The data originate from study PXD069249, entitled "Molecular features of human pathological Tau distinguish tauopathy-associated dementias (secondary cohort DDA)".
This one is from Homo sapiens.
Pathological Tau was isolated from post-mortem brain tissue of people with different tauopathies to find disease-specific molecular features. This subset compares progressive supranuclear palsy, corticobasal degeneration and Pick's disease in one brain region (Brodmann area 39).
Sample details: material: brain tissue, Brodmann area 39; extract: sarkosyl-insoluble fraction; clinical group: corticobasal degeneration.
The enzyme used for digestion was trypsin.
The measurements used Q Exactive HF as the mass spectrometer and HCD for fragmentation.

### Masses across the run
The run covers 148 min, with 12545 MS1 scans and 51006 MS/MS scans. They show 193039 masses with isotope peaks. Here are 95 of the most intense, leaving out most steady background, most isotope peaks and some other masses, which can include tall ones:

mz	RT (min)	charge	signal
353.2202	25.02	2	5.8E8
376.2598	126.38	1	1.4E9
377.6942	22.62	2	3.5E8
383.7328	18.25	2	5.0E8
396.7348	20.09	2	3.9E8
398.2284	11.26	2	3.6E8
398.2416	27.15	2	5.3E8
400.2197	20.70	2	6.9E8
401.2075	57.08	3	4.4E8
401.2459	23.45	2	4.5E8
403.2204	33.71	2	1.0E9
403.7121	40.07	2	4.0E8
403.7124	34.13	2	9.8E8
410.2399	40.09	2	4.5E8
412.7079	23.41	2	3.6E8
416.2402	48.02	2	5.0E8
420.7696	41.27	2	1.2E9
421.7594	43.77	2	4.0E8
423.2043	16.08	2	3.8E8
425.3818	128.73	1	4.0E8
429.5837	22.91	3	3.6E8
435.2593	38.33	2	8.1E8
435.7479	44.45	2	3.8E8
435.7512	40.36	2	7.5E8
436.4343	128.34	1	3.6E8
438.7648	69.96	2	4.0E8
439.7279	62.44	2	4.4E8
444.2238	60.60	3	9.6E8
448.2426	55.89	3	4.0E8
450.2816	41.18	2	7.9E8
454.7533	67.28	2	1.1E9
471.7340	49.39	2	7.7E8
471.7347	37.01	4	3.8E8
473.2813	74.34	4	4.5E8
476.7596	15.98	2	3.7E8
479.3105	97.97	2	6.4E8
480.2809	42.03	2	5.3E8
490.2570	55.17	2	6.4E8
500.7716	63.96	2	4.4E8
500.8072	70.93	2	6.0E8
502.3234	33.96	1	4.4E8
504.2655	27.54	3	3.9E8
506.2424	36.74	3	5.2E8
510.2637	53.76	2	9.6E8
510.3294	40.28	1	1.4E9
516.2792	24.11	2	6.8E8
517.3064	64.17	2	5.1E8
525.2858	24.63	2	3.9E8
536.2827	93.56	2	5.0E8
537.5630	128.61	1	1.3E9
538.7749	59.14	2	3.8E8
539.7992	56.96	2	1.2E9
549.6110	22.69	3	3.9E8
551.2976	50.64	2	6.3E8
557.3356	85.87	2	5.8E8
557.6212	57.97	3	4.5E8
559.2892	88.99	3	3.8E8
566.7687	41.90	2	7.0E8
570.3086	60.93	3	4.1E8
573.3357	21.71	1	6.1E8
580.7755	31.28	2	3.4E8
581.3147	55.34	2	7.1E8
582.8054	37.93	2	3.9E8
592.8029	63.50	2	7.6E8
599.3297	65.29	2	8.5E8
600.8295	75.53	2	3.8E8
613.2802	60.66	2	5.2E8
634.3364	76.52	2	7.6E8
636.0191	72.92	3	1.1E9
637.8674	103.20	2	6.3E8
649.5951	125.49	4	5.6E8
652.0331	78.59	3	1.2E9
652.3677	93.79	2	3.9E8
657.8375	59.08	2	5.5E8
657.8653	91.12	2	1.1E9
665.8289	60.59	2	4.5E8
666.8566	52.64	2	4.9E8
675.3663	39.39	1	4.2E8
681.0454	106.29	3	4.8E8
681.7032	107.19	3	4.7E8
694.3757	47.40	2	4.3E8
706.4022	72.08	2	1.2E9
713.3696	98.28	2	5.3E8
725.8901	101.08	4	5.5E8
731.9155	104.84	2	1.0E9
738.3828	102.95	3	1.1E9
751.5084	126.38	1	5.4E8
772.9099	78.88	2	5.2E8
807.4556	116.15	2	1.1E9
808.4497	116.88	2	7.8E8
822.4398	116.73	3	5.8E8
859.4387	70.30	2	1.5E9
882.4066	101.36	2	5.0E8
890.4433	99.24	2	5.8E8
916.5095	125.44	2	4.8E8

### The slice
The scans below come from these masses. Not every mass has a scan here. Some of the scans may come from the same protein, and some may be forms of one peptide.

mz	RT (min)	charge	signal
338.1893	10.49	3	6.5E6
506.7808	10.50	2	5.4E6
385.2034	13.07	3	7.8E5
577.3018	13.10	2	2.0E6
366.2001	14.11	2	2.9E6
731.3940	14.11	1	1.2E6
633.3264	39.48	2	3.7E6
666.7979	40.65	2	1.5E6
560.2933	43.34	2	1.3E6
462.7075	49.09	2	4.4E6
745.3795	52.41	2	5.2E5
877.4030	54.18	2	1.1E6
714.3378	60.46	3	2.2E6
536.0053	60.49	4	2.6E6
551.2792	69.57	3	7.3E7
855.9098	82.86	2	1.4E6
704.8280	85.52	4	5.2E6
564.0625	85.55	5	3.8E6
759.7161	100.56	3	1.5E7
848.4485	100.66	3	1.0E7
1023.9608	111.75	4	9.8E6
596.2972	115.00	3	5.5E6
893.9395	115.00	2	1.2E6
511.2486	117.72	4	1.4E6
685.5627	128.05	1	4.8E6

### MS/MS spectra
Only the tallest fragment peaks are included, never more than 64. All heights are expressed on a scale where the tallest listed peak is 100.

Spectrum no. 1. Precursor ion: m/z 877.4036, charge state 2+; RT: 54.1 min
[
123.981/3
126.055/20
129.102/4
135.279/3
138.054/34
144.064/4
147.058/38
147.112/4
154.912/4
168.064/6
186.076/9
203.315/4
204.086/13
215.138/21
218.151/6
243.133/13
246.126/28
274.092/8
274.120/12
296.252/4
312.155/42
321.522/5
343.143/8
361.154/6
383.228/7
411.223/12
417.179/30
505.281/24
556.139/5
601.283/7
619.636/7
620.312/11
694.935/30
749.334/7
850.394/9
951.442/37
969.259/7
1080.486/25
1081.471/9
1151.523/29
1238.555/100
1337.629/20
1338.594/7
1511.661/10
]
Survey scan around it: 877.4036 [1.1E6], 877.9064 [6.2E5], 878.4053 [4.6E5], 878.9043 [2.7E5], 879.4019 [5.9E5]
Assignments: y1 +K = 147.112, y2 +A = 218.151, y4 +C[Propionamide]I = 505.281, y5 +D = 620.312, y7 +TE = 850.394, y8 +T = 951.442, y9 +E = 1080.486, y10 +A = 1151.523, y11 +S = 1238.555, y12 +V = 1337.629, y13 +C[Propionamide] = 1511.661, b2 +IE = 243.133, b3 +C[Propionamide] = 417.179, y1-H2O = 129.102, a2 = 215.138, int C[Propionamide]V-CO = 246.126, int C[Propionamide]V = 274.120, int C[Propionamide]VS-H2O = 343.143, int C[Propionamide]VS = 361.154
Proposed peptides: {"IEC[Propionamide]VSAETTEDC[Propionamide]IAK": "99%"}
From: Serotransferrin (TF, P02787)

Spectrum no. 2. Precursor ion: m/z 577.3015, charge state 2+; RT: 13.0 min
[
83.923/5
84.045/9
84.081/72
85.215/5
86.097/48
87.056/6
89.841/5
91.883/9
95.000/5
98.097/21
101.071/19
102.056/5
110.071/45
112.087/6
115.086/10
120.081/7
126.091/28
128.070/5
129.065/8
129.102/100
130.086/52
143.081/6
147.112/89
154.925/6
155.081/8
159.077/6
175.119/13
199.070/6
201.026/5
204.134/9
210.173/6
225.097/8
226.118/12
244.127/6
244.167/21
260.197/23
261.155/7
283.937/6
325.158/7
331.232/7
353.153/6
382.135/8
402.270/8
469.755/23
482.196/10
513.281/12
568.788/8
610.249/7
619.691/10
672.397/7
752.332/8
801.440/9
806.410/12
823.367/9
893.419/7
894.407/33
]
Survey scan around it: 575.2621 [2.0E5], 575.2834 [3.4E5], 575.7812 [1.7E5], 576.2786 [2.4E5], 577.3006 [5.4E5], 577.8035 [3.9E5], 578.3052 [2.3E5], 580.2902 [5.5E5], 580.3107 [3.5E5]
Assignments: y1 +K = 147.112, y2 +L = 260.197, y3 +A = 331.232, y4 +A = 402.270, y7 +QAA = 672.397, y8 +E = 801.440, y9^2 +H = 469.755, y10^2 +S = 513.281, b2 +GA = 129.065, b4 +SH = 353.153, b5 +E = 482.196, b6 +Q = 610.249, b8 +AA = 752.332, b9 +A = 823.367, b10 +A = 894.407, y1-H2O = 129.102, y1-NH3 = 130.086, a2 = 101.071, a4 = 325.158, p-NH3^2 = 568.788, int AA-CO = 115.086, int AA = 143.081, int AS = 159.077, int SH = 225.097, imm E-H2O = 84.045, imm K-NH3 = 84.081, imm L/I = 86.097, imm E = 102.056, imm H = 110.071
Proposed peptides: {"GASHEQAAAALK": "99%"}
From: Isoform 4 of Disks large homolog 2 (DLG2, Q15700-4) (or a close relative)

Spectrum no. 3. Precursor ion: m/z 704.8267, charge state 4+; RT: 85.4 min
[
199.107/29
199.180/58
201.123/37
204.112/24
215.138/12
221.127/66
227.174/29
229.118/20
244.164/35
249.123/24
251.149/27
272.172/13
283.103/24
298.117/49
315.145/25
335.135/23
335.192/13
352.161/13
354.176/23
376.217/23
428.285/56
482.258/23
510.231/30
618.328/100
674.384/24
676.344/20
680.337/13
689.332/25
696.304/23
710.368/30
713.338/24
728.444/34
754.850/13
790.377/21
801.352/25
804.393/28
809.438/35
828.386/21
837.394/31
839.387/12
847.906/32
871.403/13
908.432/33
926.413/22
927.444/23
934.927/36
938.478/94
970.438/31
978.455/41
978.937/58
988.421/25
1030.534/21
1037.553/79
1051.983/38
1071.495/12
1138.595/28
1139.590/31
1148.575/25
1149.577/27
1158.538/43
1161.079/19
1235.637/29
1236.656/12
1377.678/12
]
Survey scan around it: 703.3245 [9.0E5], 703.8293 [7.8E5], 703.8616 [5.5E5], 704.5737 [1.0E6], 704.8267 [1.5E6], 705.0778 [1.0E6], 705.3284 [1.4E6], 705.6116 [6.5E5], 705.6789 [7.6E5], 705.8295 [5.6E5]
Assignments: y3 +TQK = 376.217, y5 +HY = 676.344, y6 +N = 790.377, y7 +H = 927.444, y11 = 1377.678, y11^2 = 689.332, y12^2 +M = 754.850, y13^2 +V = 804.393, y14^2 +S = 847.906, y15^2 +C[Propionamide] = 934.927, y16^2 +S = 978.455, y17^2 +F = 1051.983, y19^2 +NV = 1158.538, b2 +WQ = 315.145, b6 = 713.338, y11-H2O^2 = 680.337, y14-NH3^2 = 839.387, y15-NH3^2 = 926.413, b2-NH3 = 298.117, b6-NH3 = 696.304
Proposed peptides: {"WQQGNVFSC[Propionamide]SVMHEALHNHYTQK picked at isotope +1": "90%"}
From: Immunoglobulin gamma-1 heavy chain (P0DOX5) (or a close relative)
Likely co-fragmented peptide: GNPTVEVDLFTSK (2+, m/z 703.86): y3 = 335.192, y4 = 482.258, y6 = 710.368, y7 = 809.438, y8 = 938.478, y9 = 1037.553, y10 = 1138.595

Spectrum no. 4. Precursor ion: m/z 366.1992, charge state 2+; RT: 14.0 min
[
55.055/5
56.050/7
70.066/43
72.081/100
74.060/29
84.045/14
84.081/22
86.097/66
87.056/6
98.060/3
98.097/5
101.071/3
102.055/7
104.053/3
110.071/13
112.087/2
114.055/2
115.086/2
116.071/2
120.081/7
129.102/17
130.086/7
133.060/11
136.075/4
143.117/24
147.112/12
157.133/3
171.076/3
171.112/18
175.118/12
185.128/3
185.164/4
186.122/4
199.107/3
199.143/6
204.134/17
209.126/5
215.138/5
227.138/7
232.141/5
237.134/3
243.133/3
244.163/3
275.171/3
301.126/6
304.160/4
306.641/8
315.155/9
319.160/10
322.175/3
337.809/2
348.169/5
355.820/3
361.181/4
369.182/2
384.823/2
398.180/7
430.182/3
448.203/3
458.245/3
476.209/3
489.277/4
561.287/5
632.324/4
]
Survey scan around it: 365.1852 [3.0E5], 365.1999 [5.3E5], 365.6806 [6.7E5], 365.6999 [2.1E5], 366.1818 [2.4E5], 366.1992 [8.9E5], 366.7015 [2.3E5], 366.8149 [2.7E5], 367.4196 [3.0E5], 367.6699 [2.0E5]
Assignments: y1 +K = 147.112, y2 +G = 204.134, y3 +D = 319.160, y4 +E = 448.203, y5 +L = 561.287, y6 +A = 632.324, b2 +VA = 171.112, y1-H2O = 129.102, y1-NH3 = 130.086, y2-H2O = 186.122, a2 = 143.117, int AL-CO = 157.133, int AL = 185.128, int LE-CO = 215.138, int LE = 243.133, imm V = 72.081, imm E-H2O = 84.045, imm K-NH3 = 84.081, imm L/I = 86.097, imm E = 102.055
Proposed peptides: {"VALEDGK": "99%"}
From: Dihydropyrimidinase-related protein 4 (DPYSL4, O14531)

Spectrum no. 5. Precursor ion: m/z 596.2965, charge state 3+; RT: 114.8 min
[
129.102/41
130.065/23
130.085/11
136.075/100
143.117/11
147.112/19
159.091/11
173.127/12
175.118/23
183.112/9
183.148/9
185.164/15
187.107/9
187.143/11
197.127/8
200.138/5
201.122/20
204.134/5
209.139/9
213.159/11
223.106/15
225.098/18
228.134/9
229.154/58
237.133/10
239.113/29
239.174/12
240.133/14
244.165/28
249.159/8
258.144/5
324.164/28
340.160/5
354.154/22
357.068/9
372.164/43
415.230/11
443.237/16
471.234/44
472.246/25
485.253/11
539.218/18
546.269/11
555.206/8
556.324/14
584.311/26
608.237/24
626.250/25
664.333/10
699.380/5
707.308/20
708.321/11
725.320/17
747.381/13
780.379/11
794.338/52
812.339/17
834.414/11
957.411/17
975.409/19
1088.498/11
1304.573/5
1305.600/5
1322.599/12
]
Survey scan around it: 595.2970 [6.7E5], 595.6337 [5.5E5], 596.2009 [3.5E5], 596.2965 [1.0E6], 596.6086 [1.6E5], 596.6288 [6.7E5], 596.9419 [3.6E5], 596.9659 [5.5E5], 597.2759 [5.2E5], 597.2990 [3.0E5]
Assignments: y2 +PL = 229.154, y6 = 699.380, b2 +TH = 239.113, b5 +NGE = 539.218, b6 +S = 626.250, b7 +V = 725.320, b9 +SY = 975.409, b10 +L = 1088.498, b12 +FS = 1322.599, y15-H2O^2 = 834.414, b6-H2O = 608.237, b7-H2O = 707.308, b7-H2O^2 = 354.154, b8-H2O = 794.338, b9-H2O = 957.411, int SV = 187.107, int VP = 197.127, int HV-CO = 209.139, int SH = 225.098, int HV = 237.133, int SHV = 324.164, int FSH = 372.164, int FSHV = 471.234, imm Y = 136.075
Proposed peptides: {"THNGESVSYLFSHVPL": "99%"}
From: Ribose-phosphate pyrophosphokinase 1 (PRPS1, P60891) (or a close relative)

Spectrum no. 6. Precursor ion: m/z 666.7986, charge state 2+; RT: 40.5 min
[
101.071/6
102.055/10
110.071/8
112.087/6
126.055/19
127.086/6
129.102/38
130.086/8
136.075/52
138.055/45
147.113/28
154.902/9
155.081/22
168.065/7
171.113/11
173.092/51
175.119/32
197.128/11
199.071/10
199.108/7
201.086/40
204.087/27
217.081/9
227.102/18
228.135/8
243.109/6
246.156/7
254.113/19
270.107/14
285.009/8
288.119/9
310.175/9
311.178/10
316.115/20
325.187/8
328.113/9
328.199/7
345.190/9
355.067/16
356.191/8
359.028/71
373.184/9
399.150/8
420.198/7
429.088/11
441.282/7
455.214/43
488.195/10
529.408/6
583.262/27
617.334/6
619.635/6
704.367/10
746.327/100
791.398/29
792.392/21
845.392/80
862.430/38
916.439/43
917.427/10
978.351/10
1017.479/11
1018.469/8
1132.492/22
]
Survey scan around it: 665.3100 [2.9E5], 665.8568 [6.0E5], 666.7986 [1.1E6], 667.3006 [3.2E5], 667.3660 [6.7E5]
Assignments: y1 +R = 175.119, y2 +A = 246.156, y3 +C[Propionamide] = 420.198, y4 +Y = 583.262, y5 +Y = 746.327, y6 +V = 845.392, y7 +A = 916.439, y8 +T = 1017.479, y9 +D = 1132.492, b2 +AE = 201.086, b3 +D = 316.115, b5 +TA = 488.195, b4-H2O = 399.150, a2 = 173.092, a3 = 288.119, int DT-H2O = 199.071, int DT = 217.081, imm E = 102.055, imm R-NH3 = 112.087, imm Y = 136.075
Proposed peptides: {"AEDTAVYYC[Propionamide]AR": "99%"}
From: Immunoglobulin alpha-2 heavy chain (P0DOX2) (or a close relative)
Likely co-fragmented peptide: LGAGGLASSAATAQR (2+, m/z 665.86): b2 = 171.113, b5 = 356.191, y6 = 617.334, y7 = 704.367, y8 = 791.398, y9 = 862.430

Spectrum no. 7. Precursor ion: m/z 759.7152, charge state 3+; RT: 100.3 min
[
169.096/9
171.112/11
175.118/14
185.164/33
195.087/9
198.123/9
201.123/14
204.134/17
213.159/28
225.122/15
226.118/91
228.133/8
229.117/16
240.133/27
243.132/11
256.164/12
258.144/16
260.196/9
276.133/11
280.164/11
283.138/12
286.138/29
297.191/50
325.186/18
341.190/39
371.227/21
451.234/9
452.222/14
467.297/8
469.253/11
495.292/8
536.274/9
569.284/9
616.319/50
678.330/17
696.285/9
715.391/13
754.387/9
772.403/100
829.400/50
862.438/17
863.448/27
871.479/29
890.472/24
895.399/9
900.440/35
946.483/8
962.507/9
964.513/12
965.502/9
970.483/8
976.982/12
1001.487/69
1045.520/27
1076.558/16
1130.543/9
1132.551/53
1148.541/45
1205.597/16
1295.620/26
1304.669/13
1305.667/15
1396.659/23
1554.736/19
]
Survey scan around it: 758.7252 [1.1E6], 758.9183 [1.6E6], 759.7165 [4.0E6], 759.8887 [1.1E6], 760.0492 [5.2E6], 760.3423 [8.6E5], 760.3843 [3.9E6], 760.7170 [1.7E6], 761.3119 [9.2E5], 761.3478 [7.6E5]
Assignments: y2 +GK = 204.134, y3 +H = 341.190, y4 +Q = 469.253, y5 +F = 616.319, y6 +V = 715.391, y7 +G = 772.403, y8 +V = 871.479, y9 +C[Propionamide] = 1045.520, y10 +S = 1132.551, y11 +Y = 1295.620, y12 +T = 1396.659, y14 +GT = 1554.736, y18^2 = 976.982, b3 +GPA = 226.118, b4 +V = 325.186, b6 +GI = 495.292, y4-NH3 = 452.222, b10-H2O = 863.448, b11-H2O = 964.513, a3 = 198.123, a4 = 297.191, a6 = 467.297, int PA = 169.096, int AV = 171.112, int HG = 195.087, int ID-CO = 201.123, int AVG = 228.133, int ID = 229.117, int VGV = 256.164, int FQ = 276.133, int GID = 286.138
Proposed peptides: {"GPAVGIDLGTTYSC[Propionamide]VGVFQHGK": "99%"}
From: Heat shock cognate 71 kDa protein (HSPA8, P11142)

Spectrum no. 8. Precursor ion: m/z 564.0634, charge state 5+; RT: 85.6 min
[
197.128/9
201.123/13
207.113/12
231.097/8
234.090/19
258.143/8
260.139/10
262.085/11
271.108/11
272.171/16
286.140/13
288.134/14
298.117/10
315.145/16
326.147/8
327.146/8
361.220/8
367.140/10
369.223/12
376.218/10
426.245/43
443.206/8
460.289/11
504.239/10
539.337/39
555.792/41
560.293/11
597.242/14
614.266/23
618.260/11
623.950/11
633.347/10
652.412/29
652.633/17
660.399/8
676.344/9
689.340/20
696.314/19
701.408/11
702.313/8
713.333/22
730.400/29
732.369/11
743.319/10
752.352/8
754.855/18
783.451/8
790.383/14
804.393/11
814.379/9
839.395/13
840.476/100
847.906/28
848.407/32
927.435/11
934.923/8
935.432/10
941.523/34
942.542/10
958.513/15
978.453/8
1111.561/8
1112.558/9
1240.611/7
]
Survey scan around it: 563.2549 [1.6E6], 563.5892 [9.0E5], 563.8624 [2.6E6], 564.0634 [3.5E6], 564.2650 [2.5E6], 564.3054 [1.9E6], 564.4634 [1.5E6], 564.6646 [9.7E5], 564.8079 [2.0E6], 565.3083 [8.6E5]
Assignments: y3 +TQK = 376.218, y5 +HY = 676.344, y6 +N = 790.383, y7 +H = 927.435, y9 +AL = 1111.561, y10 +E = 1240.611, y11^2 +H = 689.340, y12^2 +M = 754.855, y13^2 +V = 804.393, y14^2 +S = 847.906, y15^2 +C[Propionamide] = 934.923, y16^2 +S = 978.453, y16^3 = 652.633, b2 +WQ = 315.145, b3 +Q = 443.206, b5 +GN = 614.266, b6 +V = 713.333, y2-NH3 = 258.143, y14-NH3^2 = 839.395, b2-NH3 = 298.117, b5-NH3 = 597.242, b6-NH3 = 696.314, y14^2+i = 848.407, y15^2+i = 935.432, y9+i = 1112.558
Proposed peptides: {"WQQGNVFSC[Propionamide]SVMHEALHNHYTQK picked at isotope +1": "90%"}
From: Immunoglobulin gamma-1 heavy chain (P0DOX5) (or a close relative)
Likely co-fragmented peptide: VADIGLAAWGR (2+, m/z 564.81): b3 = 286.140, y5 = 560.293, y7 = 730.400, y9 = 958.513

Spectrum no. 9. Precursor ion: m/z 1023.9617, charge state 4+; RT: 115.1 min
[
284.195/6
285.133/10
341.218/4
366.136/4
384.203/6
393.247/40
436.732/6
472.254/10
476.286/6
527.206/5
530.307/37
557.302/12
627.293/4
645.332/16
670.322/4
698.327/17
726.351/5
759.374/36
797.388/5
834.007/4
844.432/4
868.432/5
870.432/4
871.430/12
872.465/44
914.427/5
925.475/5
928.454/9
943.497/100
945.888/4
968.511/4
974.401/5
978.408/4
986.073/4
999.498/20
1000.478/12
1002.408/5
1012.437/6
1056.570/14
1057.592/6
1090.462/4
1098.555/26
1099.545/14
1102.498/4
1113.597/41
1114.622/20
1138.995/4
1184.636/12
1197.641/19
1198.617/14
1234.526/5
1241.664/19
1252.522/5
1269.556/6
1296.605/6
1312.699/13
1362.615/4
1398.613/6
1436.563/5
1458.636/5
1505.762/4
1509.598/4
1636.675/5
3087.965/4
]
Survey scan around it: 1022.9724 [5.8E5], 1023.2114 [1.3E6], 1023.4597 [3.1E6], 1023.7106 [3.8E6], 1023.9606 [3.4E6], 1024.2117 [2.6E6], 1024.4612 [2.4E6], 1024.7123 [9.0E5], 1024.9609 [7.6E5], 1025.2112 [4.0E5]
Assignments: no assignments
Proposed peptides: no peptide assigned

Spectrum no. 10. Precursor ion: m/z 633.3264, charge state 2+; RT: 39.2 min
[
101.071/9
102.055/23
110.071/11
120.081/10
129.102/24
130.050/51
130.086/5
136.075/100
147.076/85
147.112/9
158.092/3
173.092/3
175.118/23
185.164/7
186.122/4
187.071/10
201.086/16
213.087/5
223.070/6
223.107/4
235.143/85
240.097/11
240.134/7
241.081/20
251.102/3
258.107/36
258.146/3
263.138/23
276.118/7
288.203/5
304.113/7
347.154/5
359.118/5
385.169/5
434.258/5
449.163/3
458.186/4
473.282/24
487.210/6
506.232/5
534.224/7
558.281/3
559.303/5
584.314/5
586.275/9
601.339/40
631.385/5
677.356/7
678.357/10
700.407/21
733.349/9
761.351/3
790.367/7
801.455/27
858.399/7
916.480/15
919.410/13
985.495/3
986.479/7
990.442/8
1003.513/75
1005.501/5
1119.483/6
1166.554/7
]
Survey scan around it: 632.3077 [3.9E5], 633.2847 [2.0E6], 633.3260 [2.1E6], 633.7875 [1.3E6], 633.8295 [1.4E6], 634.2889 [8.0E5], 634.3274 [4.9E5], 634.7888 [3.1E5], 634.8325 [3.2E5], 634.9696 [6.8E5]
Assignments: y1 +R = 175.118, y2 +L = 288.203, y4 +GQ = 473.282, y5 +Q = 601.339, y6 +V = 700.407, y7 +T = 801.455, y8 +D = 916.480, y9 +S = 1003.513, b2 +VY = 263.138, y1-NH3 = 158.092, y5-NH3 = 584.314, y9-H2O = 985.495, y9-NH3 = 986.479, a2 = 235.143, int YS-CO = 223.107, int YS = 251.102, int SDT = 304.113, imm Q = 101.071, imm Y = 136.075
Proposed peptides: {"VYSDTVQGQLR": "99%"}
From: Neurofascin (NFASC, O94856)

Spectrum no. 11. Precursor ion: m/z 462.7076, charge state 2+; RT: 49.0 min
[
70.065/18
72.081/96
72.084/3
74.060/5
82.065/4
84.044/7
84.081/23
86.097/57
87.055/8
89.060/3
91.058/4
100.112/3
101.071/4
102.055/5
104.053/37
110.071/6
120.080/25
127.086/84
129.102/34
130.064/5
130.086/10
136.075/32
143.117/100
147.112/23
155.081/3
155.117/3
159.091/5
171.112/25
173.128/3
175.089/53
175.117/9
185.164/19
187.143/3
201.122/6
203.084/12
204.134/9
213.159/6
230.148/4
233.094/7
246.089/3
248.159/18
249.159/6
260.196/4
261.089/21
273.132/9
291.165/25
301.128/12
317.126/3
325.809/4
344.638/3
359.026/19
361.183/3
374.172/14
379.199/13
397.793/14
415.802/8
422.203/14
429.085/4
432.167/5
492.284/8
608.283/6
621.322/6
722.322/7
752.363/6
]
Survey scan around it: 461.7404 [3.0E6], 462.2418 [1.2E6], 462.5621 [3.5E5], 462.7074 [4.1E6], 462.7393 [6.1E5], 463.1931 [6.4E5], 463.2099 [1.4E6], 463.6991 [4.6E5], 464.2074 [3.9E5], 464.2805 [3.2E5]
Assignments: y1 +K = 147.112, y2 +G = 204.134, y3 +S = 291.165, y4 +M = 422.203, y5 +W = 608.283, y6 +N = 722.322, b2 +AM = 203.084, b3 +N = 317.126, y1-H2O = 129.102, y1-NH3 = 130.086, a2 = 175.089, int MNW = 432.167, imm K-NH3 = 84.081, imm N = 87.055, imm M = 104.053, imm W = 159.091
Proposed peptides: {"AMNWMSGK": "99%"}
From: ATP-dependent 6-phosphofructokinase, muscle type (PFKM, P08237)
Likely co-fragmented peptide: AVMEIMTK (2+, m/z 461.74): b2 = 171.112, y2 = 248.159, y3 = 379.199, y4 = 492.284, y5 = 621.322, y6 = 752.363

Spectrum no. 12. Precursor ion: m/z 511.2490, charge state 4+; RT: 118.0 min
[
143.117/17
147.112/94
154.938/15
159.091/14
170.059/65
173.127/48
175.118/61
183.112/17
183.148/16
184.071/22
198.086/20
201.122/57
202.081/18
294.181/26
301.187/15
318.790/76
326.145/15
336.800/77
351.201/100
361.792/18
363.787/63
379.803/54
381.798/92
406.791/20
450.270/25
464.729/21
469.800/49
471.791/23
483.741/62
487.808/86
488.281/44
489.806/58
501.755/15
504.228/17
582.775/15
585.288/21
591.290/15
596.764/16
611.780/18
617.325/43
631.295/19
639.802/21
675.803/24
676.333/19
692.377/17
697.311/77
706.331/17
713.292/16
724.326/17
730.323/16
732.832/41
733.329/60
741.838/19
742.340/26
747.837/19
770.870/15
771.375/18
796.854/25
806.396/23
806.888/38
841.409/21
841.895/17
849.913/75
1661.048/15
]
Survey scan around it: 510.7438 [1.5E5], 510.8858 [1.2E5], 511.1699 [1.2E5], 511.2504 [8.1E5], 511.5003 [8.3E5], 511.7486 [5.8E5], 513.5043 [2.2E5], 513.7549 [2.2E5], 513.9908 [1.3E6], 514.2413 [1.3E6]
Assignments: y1 +K = 147.112, y2 +F = 294.181, y3 +G = 351.201, y4 +V = 450.270, y6 +NQ = 692.377, y13^2 = 770.870, y14^2 +A = 806.396, y15^2 +S = 849.913, y15-NH3^2 = 841.409, b5-H2O = 326.145, y13^2+i = 771.375
Proposed peptides: {"AGGSASAMLQPLLDNQVGFK with a potassium ion in place of a proton (+37.956 Da) (unlocalised)": "40%", "another sequence or form": "60%"}
From: Proteasome subunit beta type-1 (PSMB1, P20618), if the peptide is right

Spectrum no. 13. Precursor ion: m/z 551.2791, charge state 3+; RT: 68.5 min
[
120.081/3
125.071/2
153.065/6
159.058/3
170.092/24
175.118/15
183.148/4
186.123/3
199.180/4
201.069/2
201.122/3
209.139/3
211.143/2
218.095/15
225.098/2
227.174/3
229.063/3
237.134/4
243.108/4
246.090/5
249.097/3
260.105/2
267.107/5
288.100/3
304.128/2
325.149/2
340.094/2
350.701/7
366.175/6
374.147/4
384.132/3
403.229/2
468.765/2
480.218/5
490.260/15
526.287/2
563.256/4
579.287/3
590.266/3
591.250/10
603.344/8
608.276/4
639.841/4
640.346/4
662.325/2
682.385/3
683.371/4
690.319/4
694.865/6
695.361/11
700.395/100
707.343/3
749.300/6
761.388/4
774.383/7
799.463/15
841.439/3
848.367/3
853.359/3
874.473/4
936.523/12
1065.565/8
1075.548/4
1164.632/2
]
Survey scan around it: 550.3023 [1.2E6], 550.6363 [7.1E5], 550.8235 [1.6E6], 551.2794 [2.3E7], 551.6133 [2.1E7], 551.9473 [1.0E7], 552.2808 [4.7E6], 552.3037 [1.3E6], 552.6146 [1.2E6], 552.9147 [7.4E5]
Assignments: y1 +R = 175.118, y3 +LD = 403.229, y4 +S = 490.260, y5 +L = 603.344, y6 +P = 700.395, y6^2 = 350.701, y7 +V = 799.463, y8 +H = 936.523, y8^2 = 468.765, y9 +E = 1065.565, y10 +V = 1164.632, y11^2 +N = 639.841, b2 +NM = 246.090, b3 +Q = 374.147, b7 = 853.359, y6-H2O = 682.385, y6-NH3 = 683.371, y12-H2O^2 = 694.865, y12-NH3^2 = 695.361, b2-NH3 = 229.063, a2 = 218.095, int PL-CO = 183.148, int LS = 201.122, int HV-CO = 209.139, int PL = 211.143, int HV = 237.134, int QN = 243.108, int EH-H2O = 249.097, int MQ = 260.105, int EH = 267.107, int VEH = 366.175, int NVEH = 480.218, int PLSLD = 526.287, y11^2+i = 640.346
Proposed peptides: {"NMQNVEHVPLSLDR": "99%"}
From: Proteasome subunit beta type-1 (PSMB1, P20618)

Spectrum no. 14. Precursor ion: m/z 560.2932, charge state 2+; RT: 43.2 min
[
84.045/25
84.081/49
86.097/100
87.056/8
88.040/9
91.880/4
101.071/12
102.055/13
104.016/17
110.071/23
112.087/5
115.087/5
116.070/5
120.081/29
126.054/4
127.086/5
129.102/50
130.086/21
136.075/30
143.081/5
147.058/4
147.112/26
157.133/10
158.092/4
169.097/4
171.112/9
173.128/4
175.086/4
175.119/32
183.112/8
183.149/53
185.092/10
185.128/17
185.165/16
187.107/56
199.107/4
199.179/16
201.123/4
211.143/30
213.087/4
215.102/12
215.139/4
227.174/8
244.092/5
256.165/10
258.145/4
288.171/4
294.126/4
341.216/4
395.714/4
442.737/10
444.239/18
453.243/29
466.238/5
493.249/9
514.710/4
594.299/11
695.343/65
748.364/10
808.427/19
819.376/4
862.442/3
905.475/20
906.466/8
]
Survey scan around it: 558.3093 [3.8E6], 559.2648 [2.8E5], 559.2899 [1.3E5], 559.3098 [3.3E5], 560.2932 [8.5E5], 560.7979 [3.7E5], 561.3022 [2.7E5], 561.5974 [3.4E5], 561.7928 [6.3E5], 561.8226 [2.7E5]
Assignments: y1 +R = 175.119, y3 +YQ = 466.238, y4 +Q = 594.299, y5 +T = 695.343, y6 +L = 808.427, y7 +P = 905.475, y7^2 = 453.243, b2 +DV = 215.102, y1-NH3 = 158.092, y6-H2O^2 = 395.714, y7-H2O^2 = 444.239, a1 = 88.040, a2 = 187.107, int PL-CO = 183.149, int PL = 211.143, int LT = 215.139, imm Q-NH3 = 84.045, imm L/I = 86.097, imm Q = 101.071, imm R-NH3 = 112.087, imm Y = 136.075
Proposed peptides: {"DVPLTQYQR": "99%"}
From: MAP6 domain-containing protein 1 (MAP6D1, Q9H9H5)

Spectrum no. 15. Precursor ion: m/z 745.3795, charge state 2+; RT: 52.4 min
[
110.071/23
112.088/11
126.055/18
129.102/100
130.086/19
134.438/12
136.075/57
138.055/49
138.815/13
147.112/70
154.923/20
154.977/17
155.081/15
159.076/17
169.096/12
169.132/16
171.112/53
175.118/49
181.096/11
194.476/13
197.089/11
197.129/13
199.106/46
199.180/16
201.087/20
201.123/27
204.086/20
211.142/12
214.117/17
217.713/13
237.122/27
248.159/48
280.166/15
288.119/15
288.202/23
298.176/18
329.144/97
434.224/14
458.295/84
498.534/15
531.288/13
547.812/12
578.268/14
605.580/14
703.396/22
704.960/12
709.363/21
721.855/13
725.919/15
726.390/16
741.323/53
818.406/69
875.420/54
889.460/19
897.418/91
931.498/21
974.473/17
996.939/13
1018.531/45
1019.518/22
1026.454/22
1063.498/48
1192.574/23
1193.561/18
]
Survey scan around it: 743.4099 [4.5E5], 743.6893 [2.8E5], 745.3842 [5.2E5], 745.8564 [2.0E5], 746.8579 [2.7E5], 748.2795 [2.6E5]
Assignments: y1 +K = 147.112, y2 +T = 248.159, y4 +PI = 458.295, y7 +GST = 703.396, y8 +D = 818.406, y9 +I = 931.498, y10 +S = 1018.531, y11 +C[Propionamide] = 1192.574, b2 +TP = 199.106, b3 +V = 298.176, y1-H2O = 129.102, y1-NH3 = 130.086, b2-H2O = 181.096, b3-H2O = 280.166, a2 = 171.112
Proposed peptides: {"TPVC[Propionamide]SIDGSTPITK": "99%"}
From: Reticulon-3 (RTN3, O95197)

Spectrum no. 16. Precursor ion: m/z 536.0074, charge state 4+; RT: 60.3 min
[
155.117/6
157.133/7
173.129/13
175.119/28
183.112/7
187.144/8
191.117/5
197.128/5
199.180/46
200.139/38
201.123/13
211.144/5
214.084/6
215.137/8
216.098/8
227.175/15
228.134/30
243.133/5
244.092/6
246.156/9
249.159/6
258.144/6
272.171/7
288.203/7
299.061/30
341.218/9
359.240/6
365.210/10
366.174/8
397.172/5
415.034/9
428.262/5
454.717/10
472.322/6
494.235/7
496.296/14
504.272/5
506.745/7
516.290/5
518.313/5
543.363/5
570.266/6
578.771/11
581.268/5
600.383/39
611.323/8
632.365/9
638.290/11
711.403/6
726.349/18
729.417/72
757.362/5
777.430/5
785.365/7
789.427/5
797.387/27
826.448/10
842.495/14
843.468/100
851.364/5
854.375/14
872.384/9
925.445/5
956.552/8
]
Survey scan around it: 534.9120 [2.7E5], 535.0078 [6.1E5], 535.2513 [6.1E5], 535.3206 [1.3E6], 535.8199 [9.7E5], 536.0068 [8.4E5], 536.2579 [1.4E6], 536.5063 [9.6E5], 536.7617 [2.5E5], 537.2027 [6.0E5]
Assignments: y1 +R = 175.119, y2 +A = 246.156, y3 +I = 359.240, y4 +H = 496.296, y5 +D = 611.323, y6 +D = 726.349, y7 +A = 797.387, y8 +Q = 925.445, y9^2 +S = 506.745, y11^2 +SG = 578.771, b3 +N[Deamidated]LH = 366.174, b4 +Q = 494.235, b5 +S = 581.268, b6 +G = 638.290, b7 +F = 785.365, b8 +S = 872.384, y8-NH3^2 = 454.717, y11-NH3^2 = 570.266, b8-H2O = 854.375, a2 = 201.123, a7 = 757.362, int LSG = 258.144
Proposed peptides: {"N[Deamidated]LHQSGFSLSGSQADDHIAR": "85%", "NLHQ[Deamidated]SGFSLSGSQADDHIAR": "15%"}
Same sequence; the site is what is uncertain.
From: Dihydropyrimidinase-related protein 4 (DPYSL4, O14531)

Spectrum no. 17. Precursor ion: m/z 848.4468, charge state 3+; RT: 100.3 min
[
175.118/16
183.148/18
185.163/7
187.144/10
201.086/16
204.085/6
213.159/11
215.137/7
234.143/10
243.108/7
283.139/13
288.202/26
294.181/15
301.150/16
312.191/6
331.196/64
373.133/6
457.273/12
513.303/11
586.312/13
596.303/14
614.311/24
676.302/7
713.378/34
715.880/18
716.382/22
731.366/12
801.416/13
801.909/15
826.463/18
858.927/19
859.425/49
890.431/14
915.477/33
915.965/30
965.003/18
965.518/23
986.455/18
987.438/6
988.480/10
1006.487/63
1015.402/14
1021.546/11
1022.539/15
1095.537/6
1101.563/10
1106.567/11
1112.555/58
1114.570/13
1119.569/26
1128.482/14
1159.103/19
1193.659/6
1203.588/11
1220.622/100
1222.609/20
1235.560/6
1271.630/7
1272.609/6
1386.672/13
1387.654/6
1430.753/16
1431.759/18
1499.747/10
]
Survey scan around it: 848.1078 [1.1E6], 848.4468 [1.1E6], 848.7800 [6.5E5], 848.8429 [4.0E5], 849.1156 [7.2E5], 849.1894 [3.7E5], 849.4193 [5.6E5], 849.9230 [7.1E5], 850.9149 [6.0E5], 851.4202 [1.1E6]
Assignments: y1 +R = 175.118, y2 +I = 288.202, y9 = 1220.622, y11 +PL = 1430.753, y11^2 = 715.880, b10 = 1112.555, b17^2 = 1006.487, y9-NH3 = 1203.588, b10-NH3 = 1095.537, b19-NH3^2 = 1119.569, y11^2+i = 716.382, y11+i = 1431.759
Proposed peptides: {"YINGLDPEPLPLMDLC[Propionamide]RRSIR picked at isotope +1": "25%", "another sequence or form": "75%"}
From: SPRY domain-containing SOCS box protein 4 (SPSB4, Q96A44), if the peptide is right

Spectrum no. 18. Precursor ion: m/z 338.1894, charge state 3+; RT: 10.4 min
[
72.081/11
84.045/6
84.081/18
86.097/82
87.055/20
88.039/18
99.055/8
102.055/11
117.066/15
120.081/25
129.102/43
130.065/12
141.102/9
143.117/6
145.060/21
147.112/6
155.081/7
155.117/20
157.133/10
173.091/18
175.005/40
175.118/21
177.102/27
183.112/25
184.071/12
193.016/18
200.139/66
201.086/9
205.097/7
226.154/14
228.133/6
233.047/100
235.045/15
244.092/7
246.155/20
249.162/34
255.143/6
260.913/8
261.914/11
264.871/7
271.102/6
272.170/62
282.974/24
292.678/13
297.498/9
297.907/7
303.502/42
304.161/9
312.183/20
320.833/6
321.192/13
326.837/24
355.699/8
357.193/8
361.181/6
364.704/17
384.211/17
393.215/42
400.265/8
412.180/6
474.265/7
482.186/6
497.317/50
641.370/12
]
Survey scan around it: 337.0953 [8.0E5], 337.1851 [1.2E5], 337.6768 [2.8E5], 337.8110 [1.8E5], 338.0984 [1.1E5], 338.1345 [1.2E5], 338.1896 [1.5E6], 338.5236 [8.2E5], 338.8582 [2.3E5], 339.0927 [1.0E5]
Assignments: y1 +R = 175.118, y2 +A = 246.155, y7^2 = 364.704, y8^2 +G = 393.215, b2 +LN = 228.133, y7-H2O^2 = 355.699, y8-H2O^2 = 384.211, a2 = 200.139, imm Q-NH3 = 84.045, imm L/I = 86.097, imm N = 87.055
Proposed peptides: {"LNGQSPGLAR": "85%", "another sequence or form": "15%"}
From: Palmitoyltransferase ZDHHC8 (ZDHHC8, Q9ULC8)

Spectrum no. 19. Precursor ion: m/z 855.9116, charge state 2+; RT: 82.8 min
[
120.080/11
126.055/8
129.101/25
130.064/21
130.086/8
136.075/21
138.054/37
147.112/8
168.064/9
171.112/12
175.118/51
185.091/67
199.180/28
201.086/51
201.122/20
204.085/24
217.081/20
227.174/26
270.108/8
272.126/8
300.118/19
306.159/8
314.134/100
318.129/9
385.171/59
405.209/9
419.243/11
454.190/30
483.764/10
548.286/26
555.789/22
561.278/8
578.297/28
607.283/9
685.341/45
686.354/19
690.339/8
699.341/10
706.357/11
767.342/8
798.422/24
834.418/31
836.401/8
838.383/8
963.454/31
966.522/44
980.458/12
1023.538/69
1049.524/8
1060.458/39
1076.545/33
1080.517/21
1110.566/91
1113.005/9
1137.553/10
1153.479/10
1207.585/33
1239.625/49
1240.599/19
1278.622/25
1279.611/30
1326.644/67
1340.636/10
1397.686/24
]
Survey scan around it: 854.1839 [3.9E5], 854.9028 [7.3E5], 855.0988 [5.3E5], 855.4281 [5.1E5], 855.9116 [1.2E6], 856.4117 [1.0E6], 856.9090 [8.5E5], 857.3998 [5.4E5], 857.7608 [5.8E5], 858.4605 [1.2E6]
Assignments: y1 +R = 175.118, y2 +M = 306.159, y3 +L = 419.243, y4 +E = 548.286, y5 +H = 685.341, y6 +L = 798.422, y8 +PA = 966.522, y8^2 = 483.764, y9 +G = 1023.538, y10 +S = 1110.566, y10^2 = 555.789, y11 +E = 1239.625, y12 +S = 1326.644, y13 +A = 1397.686, y13^2 = 699.341, b2 +[Acetyl]-AA = 185.091, b3 +E = 314.134, b4 +A = 385.171, y13-H2O^2 = 690.339, b5-H2O = 454.190, int AE = 201.086, int SE = 217.081, int AEA = 272.126
Proposed peptides: {"[Acetyl]-AAEASESGPALHELMR": "99%"}
From: E3 ubiquitin-protein ligase NHLRC1 (NHLRC1, Q6VVB1)

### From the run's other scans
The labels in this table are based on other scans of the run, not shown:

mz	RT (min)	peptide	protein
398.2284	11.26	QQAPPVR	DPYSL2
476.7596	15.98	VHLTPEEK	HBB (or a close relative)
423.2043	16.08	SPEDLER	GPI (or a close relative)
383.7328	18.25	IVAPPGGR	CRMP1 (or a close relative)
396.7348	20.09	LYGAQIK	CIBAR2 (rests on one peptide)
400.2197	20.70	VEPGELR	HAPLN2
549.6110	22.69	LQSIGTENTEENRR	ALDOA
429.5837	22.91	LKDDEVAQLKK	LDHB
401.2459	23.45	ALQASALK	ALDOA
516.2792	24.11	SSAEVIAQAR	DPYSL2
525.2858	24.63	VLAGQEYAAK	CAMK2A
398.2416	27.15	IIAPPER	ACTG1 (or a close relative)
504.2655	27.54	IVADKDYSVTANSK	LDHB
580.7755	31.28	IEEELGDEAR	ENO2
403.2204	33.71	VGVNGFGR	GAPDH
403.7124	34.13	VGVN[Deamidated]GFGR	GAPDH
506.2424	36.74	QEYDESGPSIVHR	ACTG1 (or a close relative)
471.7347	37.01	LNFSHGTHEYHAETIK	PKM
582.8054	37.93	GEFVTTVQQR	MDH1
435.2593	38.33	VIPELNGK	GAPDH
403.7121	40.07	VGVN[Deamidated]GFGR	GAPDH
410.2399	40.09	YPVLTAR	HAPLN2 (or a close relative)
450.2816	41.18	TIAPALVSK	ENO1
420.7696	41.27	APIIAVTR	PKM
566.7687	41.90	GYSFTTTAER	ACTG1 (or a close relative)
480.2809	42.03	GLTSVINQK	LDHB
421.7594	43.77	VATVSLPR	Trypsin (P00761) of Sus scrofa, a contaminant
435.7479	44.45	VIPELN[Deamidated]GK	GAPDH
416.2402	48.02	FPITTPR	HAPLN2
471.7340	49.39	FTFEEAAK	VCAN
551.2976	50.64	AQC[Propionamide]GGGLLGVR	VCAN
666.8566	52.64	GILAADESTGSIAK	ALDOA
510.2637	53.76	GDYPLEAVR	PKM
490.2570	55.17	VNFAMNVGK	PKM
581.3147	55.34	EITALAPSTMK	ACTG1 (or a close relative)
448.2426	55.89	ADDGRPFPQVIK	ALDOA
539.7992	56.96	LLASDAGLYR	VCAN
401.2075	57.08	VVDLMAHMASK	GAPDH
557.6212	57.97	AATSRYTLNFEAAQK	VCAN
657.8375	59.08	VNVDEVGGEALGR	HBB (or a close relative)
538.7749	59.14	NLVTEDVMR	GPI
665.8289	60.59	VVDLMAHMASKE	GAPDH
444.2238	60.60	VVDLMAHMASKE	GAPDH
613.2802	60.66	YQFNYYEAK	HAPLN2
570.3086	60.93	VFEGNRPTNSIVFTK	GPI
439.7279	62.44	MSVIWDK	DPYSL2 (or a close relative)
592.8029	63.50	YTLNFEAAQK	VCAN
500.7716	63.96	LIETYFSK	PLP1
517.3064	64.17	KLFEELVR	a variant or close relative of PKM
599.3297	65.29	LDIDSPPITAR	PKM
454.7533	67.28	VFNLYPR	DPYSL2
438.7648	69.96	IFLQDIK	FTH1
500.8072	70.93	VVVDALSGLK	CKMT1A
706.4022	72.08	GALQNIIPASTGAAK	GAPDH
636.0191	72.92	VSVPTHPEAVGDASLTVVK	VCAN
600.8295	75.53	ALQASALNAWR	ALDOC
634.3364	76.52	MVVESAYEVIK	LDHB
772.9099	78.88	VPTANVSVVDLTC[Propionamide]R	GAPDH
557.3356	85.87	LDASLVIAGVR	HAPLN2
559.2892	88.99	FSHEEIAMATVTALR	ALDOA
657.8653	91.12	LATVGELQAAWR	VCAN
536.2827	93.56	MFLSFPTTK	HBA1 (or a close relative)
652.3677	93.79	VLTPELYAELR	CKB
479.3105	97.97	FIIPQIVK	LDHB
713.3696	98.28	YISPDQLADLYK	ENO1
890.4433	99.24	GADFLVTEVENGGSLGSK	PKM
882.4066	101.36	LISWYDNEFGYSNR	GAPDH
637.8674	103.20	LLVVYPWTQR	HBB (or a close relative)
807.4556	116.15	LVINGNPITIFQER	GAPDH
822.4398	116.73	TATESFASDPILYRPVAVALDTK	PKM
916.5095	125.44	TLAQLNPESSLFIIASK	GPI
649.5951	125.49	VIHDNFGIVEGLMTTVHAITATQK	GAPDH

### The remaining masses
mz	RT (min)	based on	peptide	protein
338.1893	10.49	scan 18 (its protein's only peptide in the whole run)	LNGQSPGLAR	ZDHHC8 (rests on one peptide)
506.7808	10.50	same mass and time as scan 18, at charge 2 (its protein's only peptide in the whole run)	LNGQSPGLAR	ZDHHC8 (rests on one peptide)
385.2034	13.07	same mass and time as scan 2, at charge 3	GASHEQAAAALK	DLG2 (or a close relative)
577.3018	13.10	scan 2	GASHEQAAAALK	DLG2 (or a close relative)
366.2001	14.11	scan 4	VALEDGK	DPYSL4
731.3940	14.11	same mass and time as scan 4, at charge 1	VALEDGK	DPYSL4
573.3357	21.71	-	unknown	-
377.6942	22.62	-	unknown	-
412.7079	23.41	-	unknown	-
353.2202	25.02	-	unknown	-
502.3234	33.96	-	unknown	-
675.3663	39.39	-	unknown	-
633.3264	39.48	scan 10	VYSDTVQGQLR	NFASC
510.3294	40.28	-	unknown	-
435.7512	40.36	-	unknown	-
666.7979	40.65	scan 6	AEDTAVYYC[Propionamide]AR	Immunoglobulin alpha-2 heavy chain (P0DOX2) (or a close relative)
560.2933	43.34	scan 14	DVPLTQYQR	MAP6D1
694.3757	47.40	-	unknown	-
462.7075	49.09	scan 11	AMNWMSGK	PFKM
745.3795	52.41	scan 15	TPVC[Propionamide]SIDGSTPITK	RTN3
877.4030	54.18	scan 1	IEC[Propionamide]VSAETTEDC[Propionamide]IAK	TF
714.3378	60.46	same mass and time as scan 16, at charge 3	N[Deamidated]LHQSGFSLSGSQADDHIAR (site uncertain)	DPYSL4
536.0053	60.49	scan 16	N[Deamidated]LHQSGFSLSGSQADDHIAR (site uncertain)	DPYSL4
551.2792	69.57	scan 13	NMQNVEHVPLSLDR	PSMB1
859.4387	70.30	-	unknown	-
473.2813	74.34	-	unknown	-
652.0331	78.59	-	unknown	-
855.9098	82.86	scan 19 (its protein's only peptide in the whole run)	[Acetyl]-AAEASESGPALHELMR	NHLRC1 (rests on one peptide)
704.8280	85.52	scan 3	WQQGNVFSC[Propionamide]SVMHEALHNHYTQK picked at isotope +1	Immunoglobulin gamma-1 heavy chain (P0DOX5) (or a close relative)
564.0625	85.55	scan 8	WQQGNVFSC[Propionamide]SVMHEALHNHYTQK picked at isotope +1	Immunoglobulin gamma-1 heavy chain (P0DOX5) (or a close relative)
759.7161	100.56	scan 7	GPAVGIDLGTTYSC[Propionamide]VGVFQHGK	HSPA8
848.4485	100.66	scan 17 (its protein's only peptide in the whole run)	YINGLDPEPLPLMDLC[Propionamide]RRSIR picked at isotope +1 (only a guess)	SPSB4, if the peptide is right (rests on one peptide)
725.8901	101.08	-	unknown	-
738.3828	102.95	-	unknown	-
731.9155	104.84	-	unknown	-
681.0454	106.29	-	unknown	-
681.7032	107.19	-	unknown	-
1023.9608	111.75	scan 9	unknown	-
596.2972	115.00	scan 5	THNGESVSYLFSHVPL	PRPS1 (or a close relative)
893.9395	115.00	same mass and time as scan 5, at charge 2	THNGESVSYLFSHVPL	PRPS1 (or a close relative)
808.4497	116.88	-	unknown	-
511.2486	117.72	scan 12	AGGSASAMLQPLLDNQVGFK + a potassium ion in place of a proton (+37.956 Da) (site open) (only a guess)	PSMB1, if the peptide is right
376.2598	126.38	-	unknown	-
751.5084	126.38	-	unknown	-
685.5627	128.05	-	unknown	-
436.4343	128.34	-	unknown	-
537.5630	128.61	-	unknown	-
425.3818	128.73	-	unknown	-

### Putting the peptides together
- Scans 4 and 16: 2 peptides of Dihydropyrimidinase-related protein 4 (DPYSL4, O14531). These scans cover residues 452-458 and 533-552 of its 572 residues.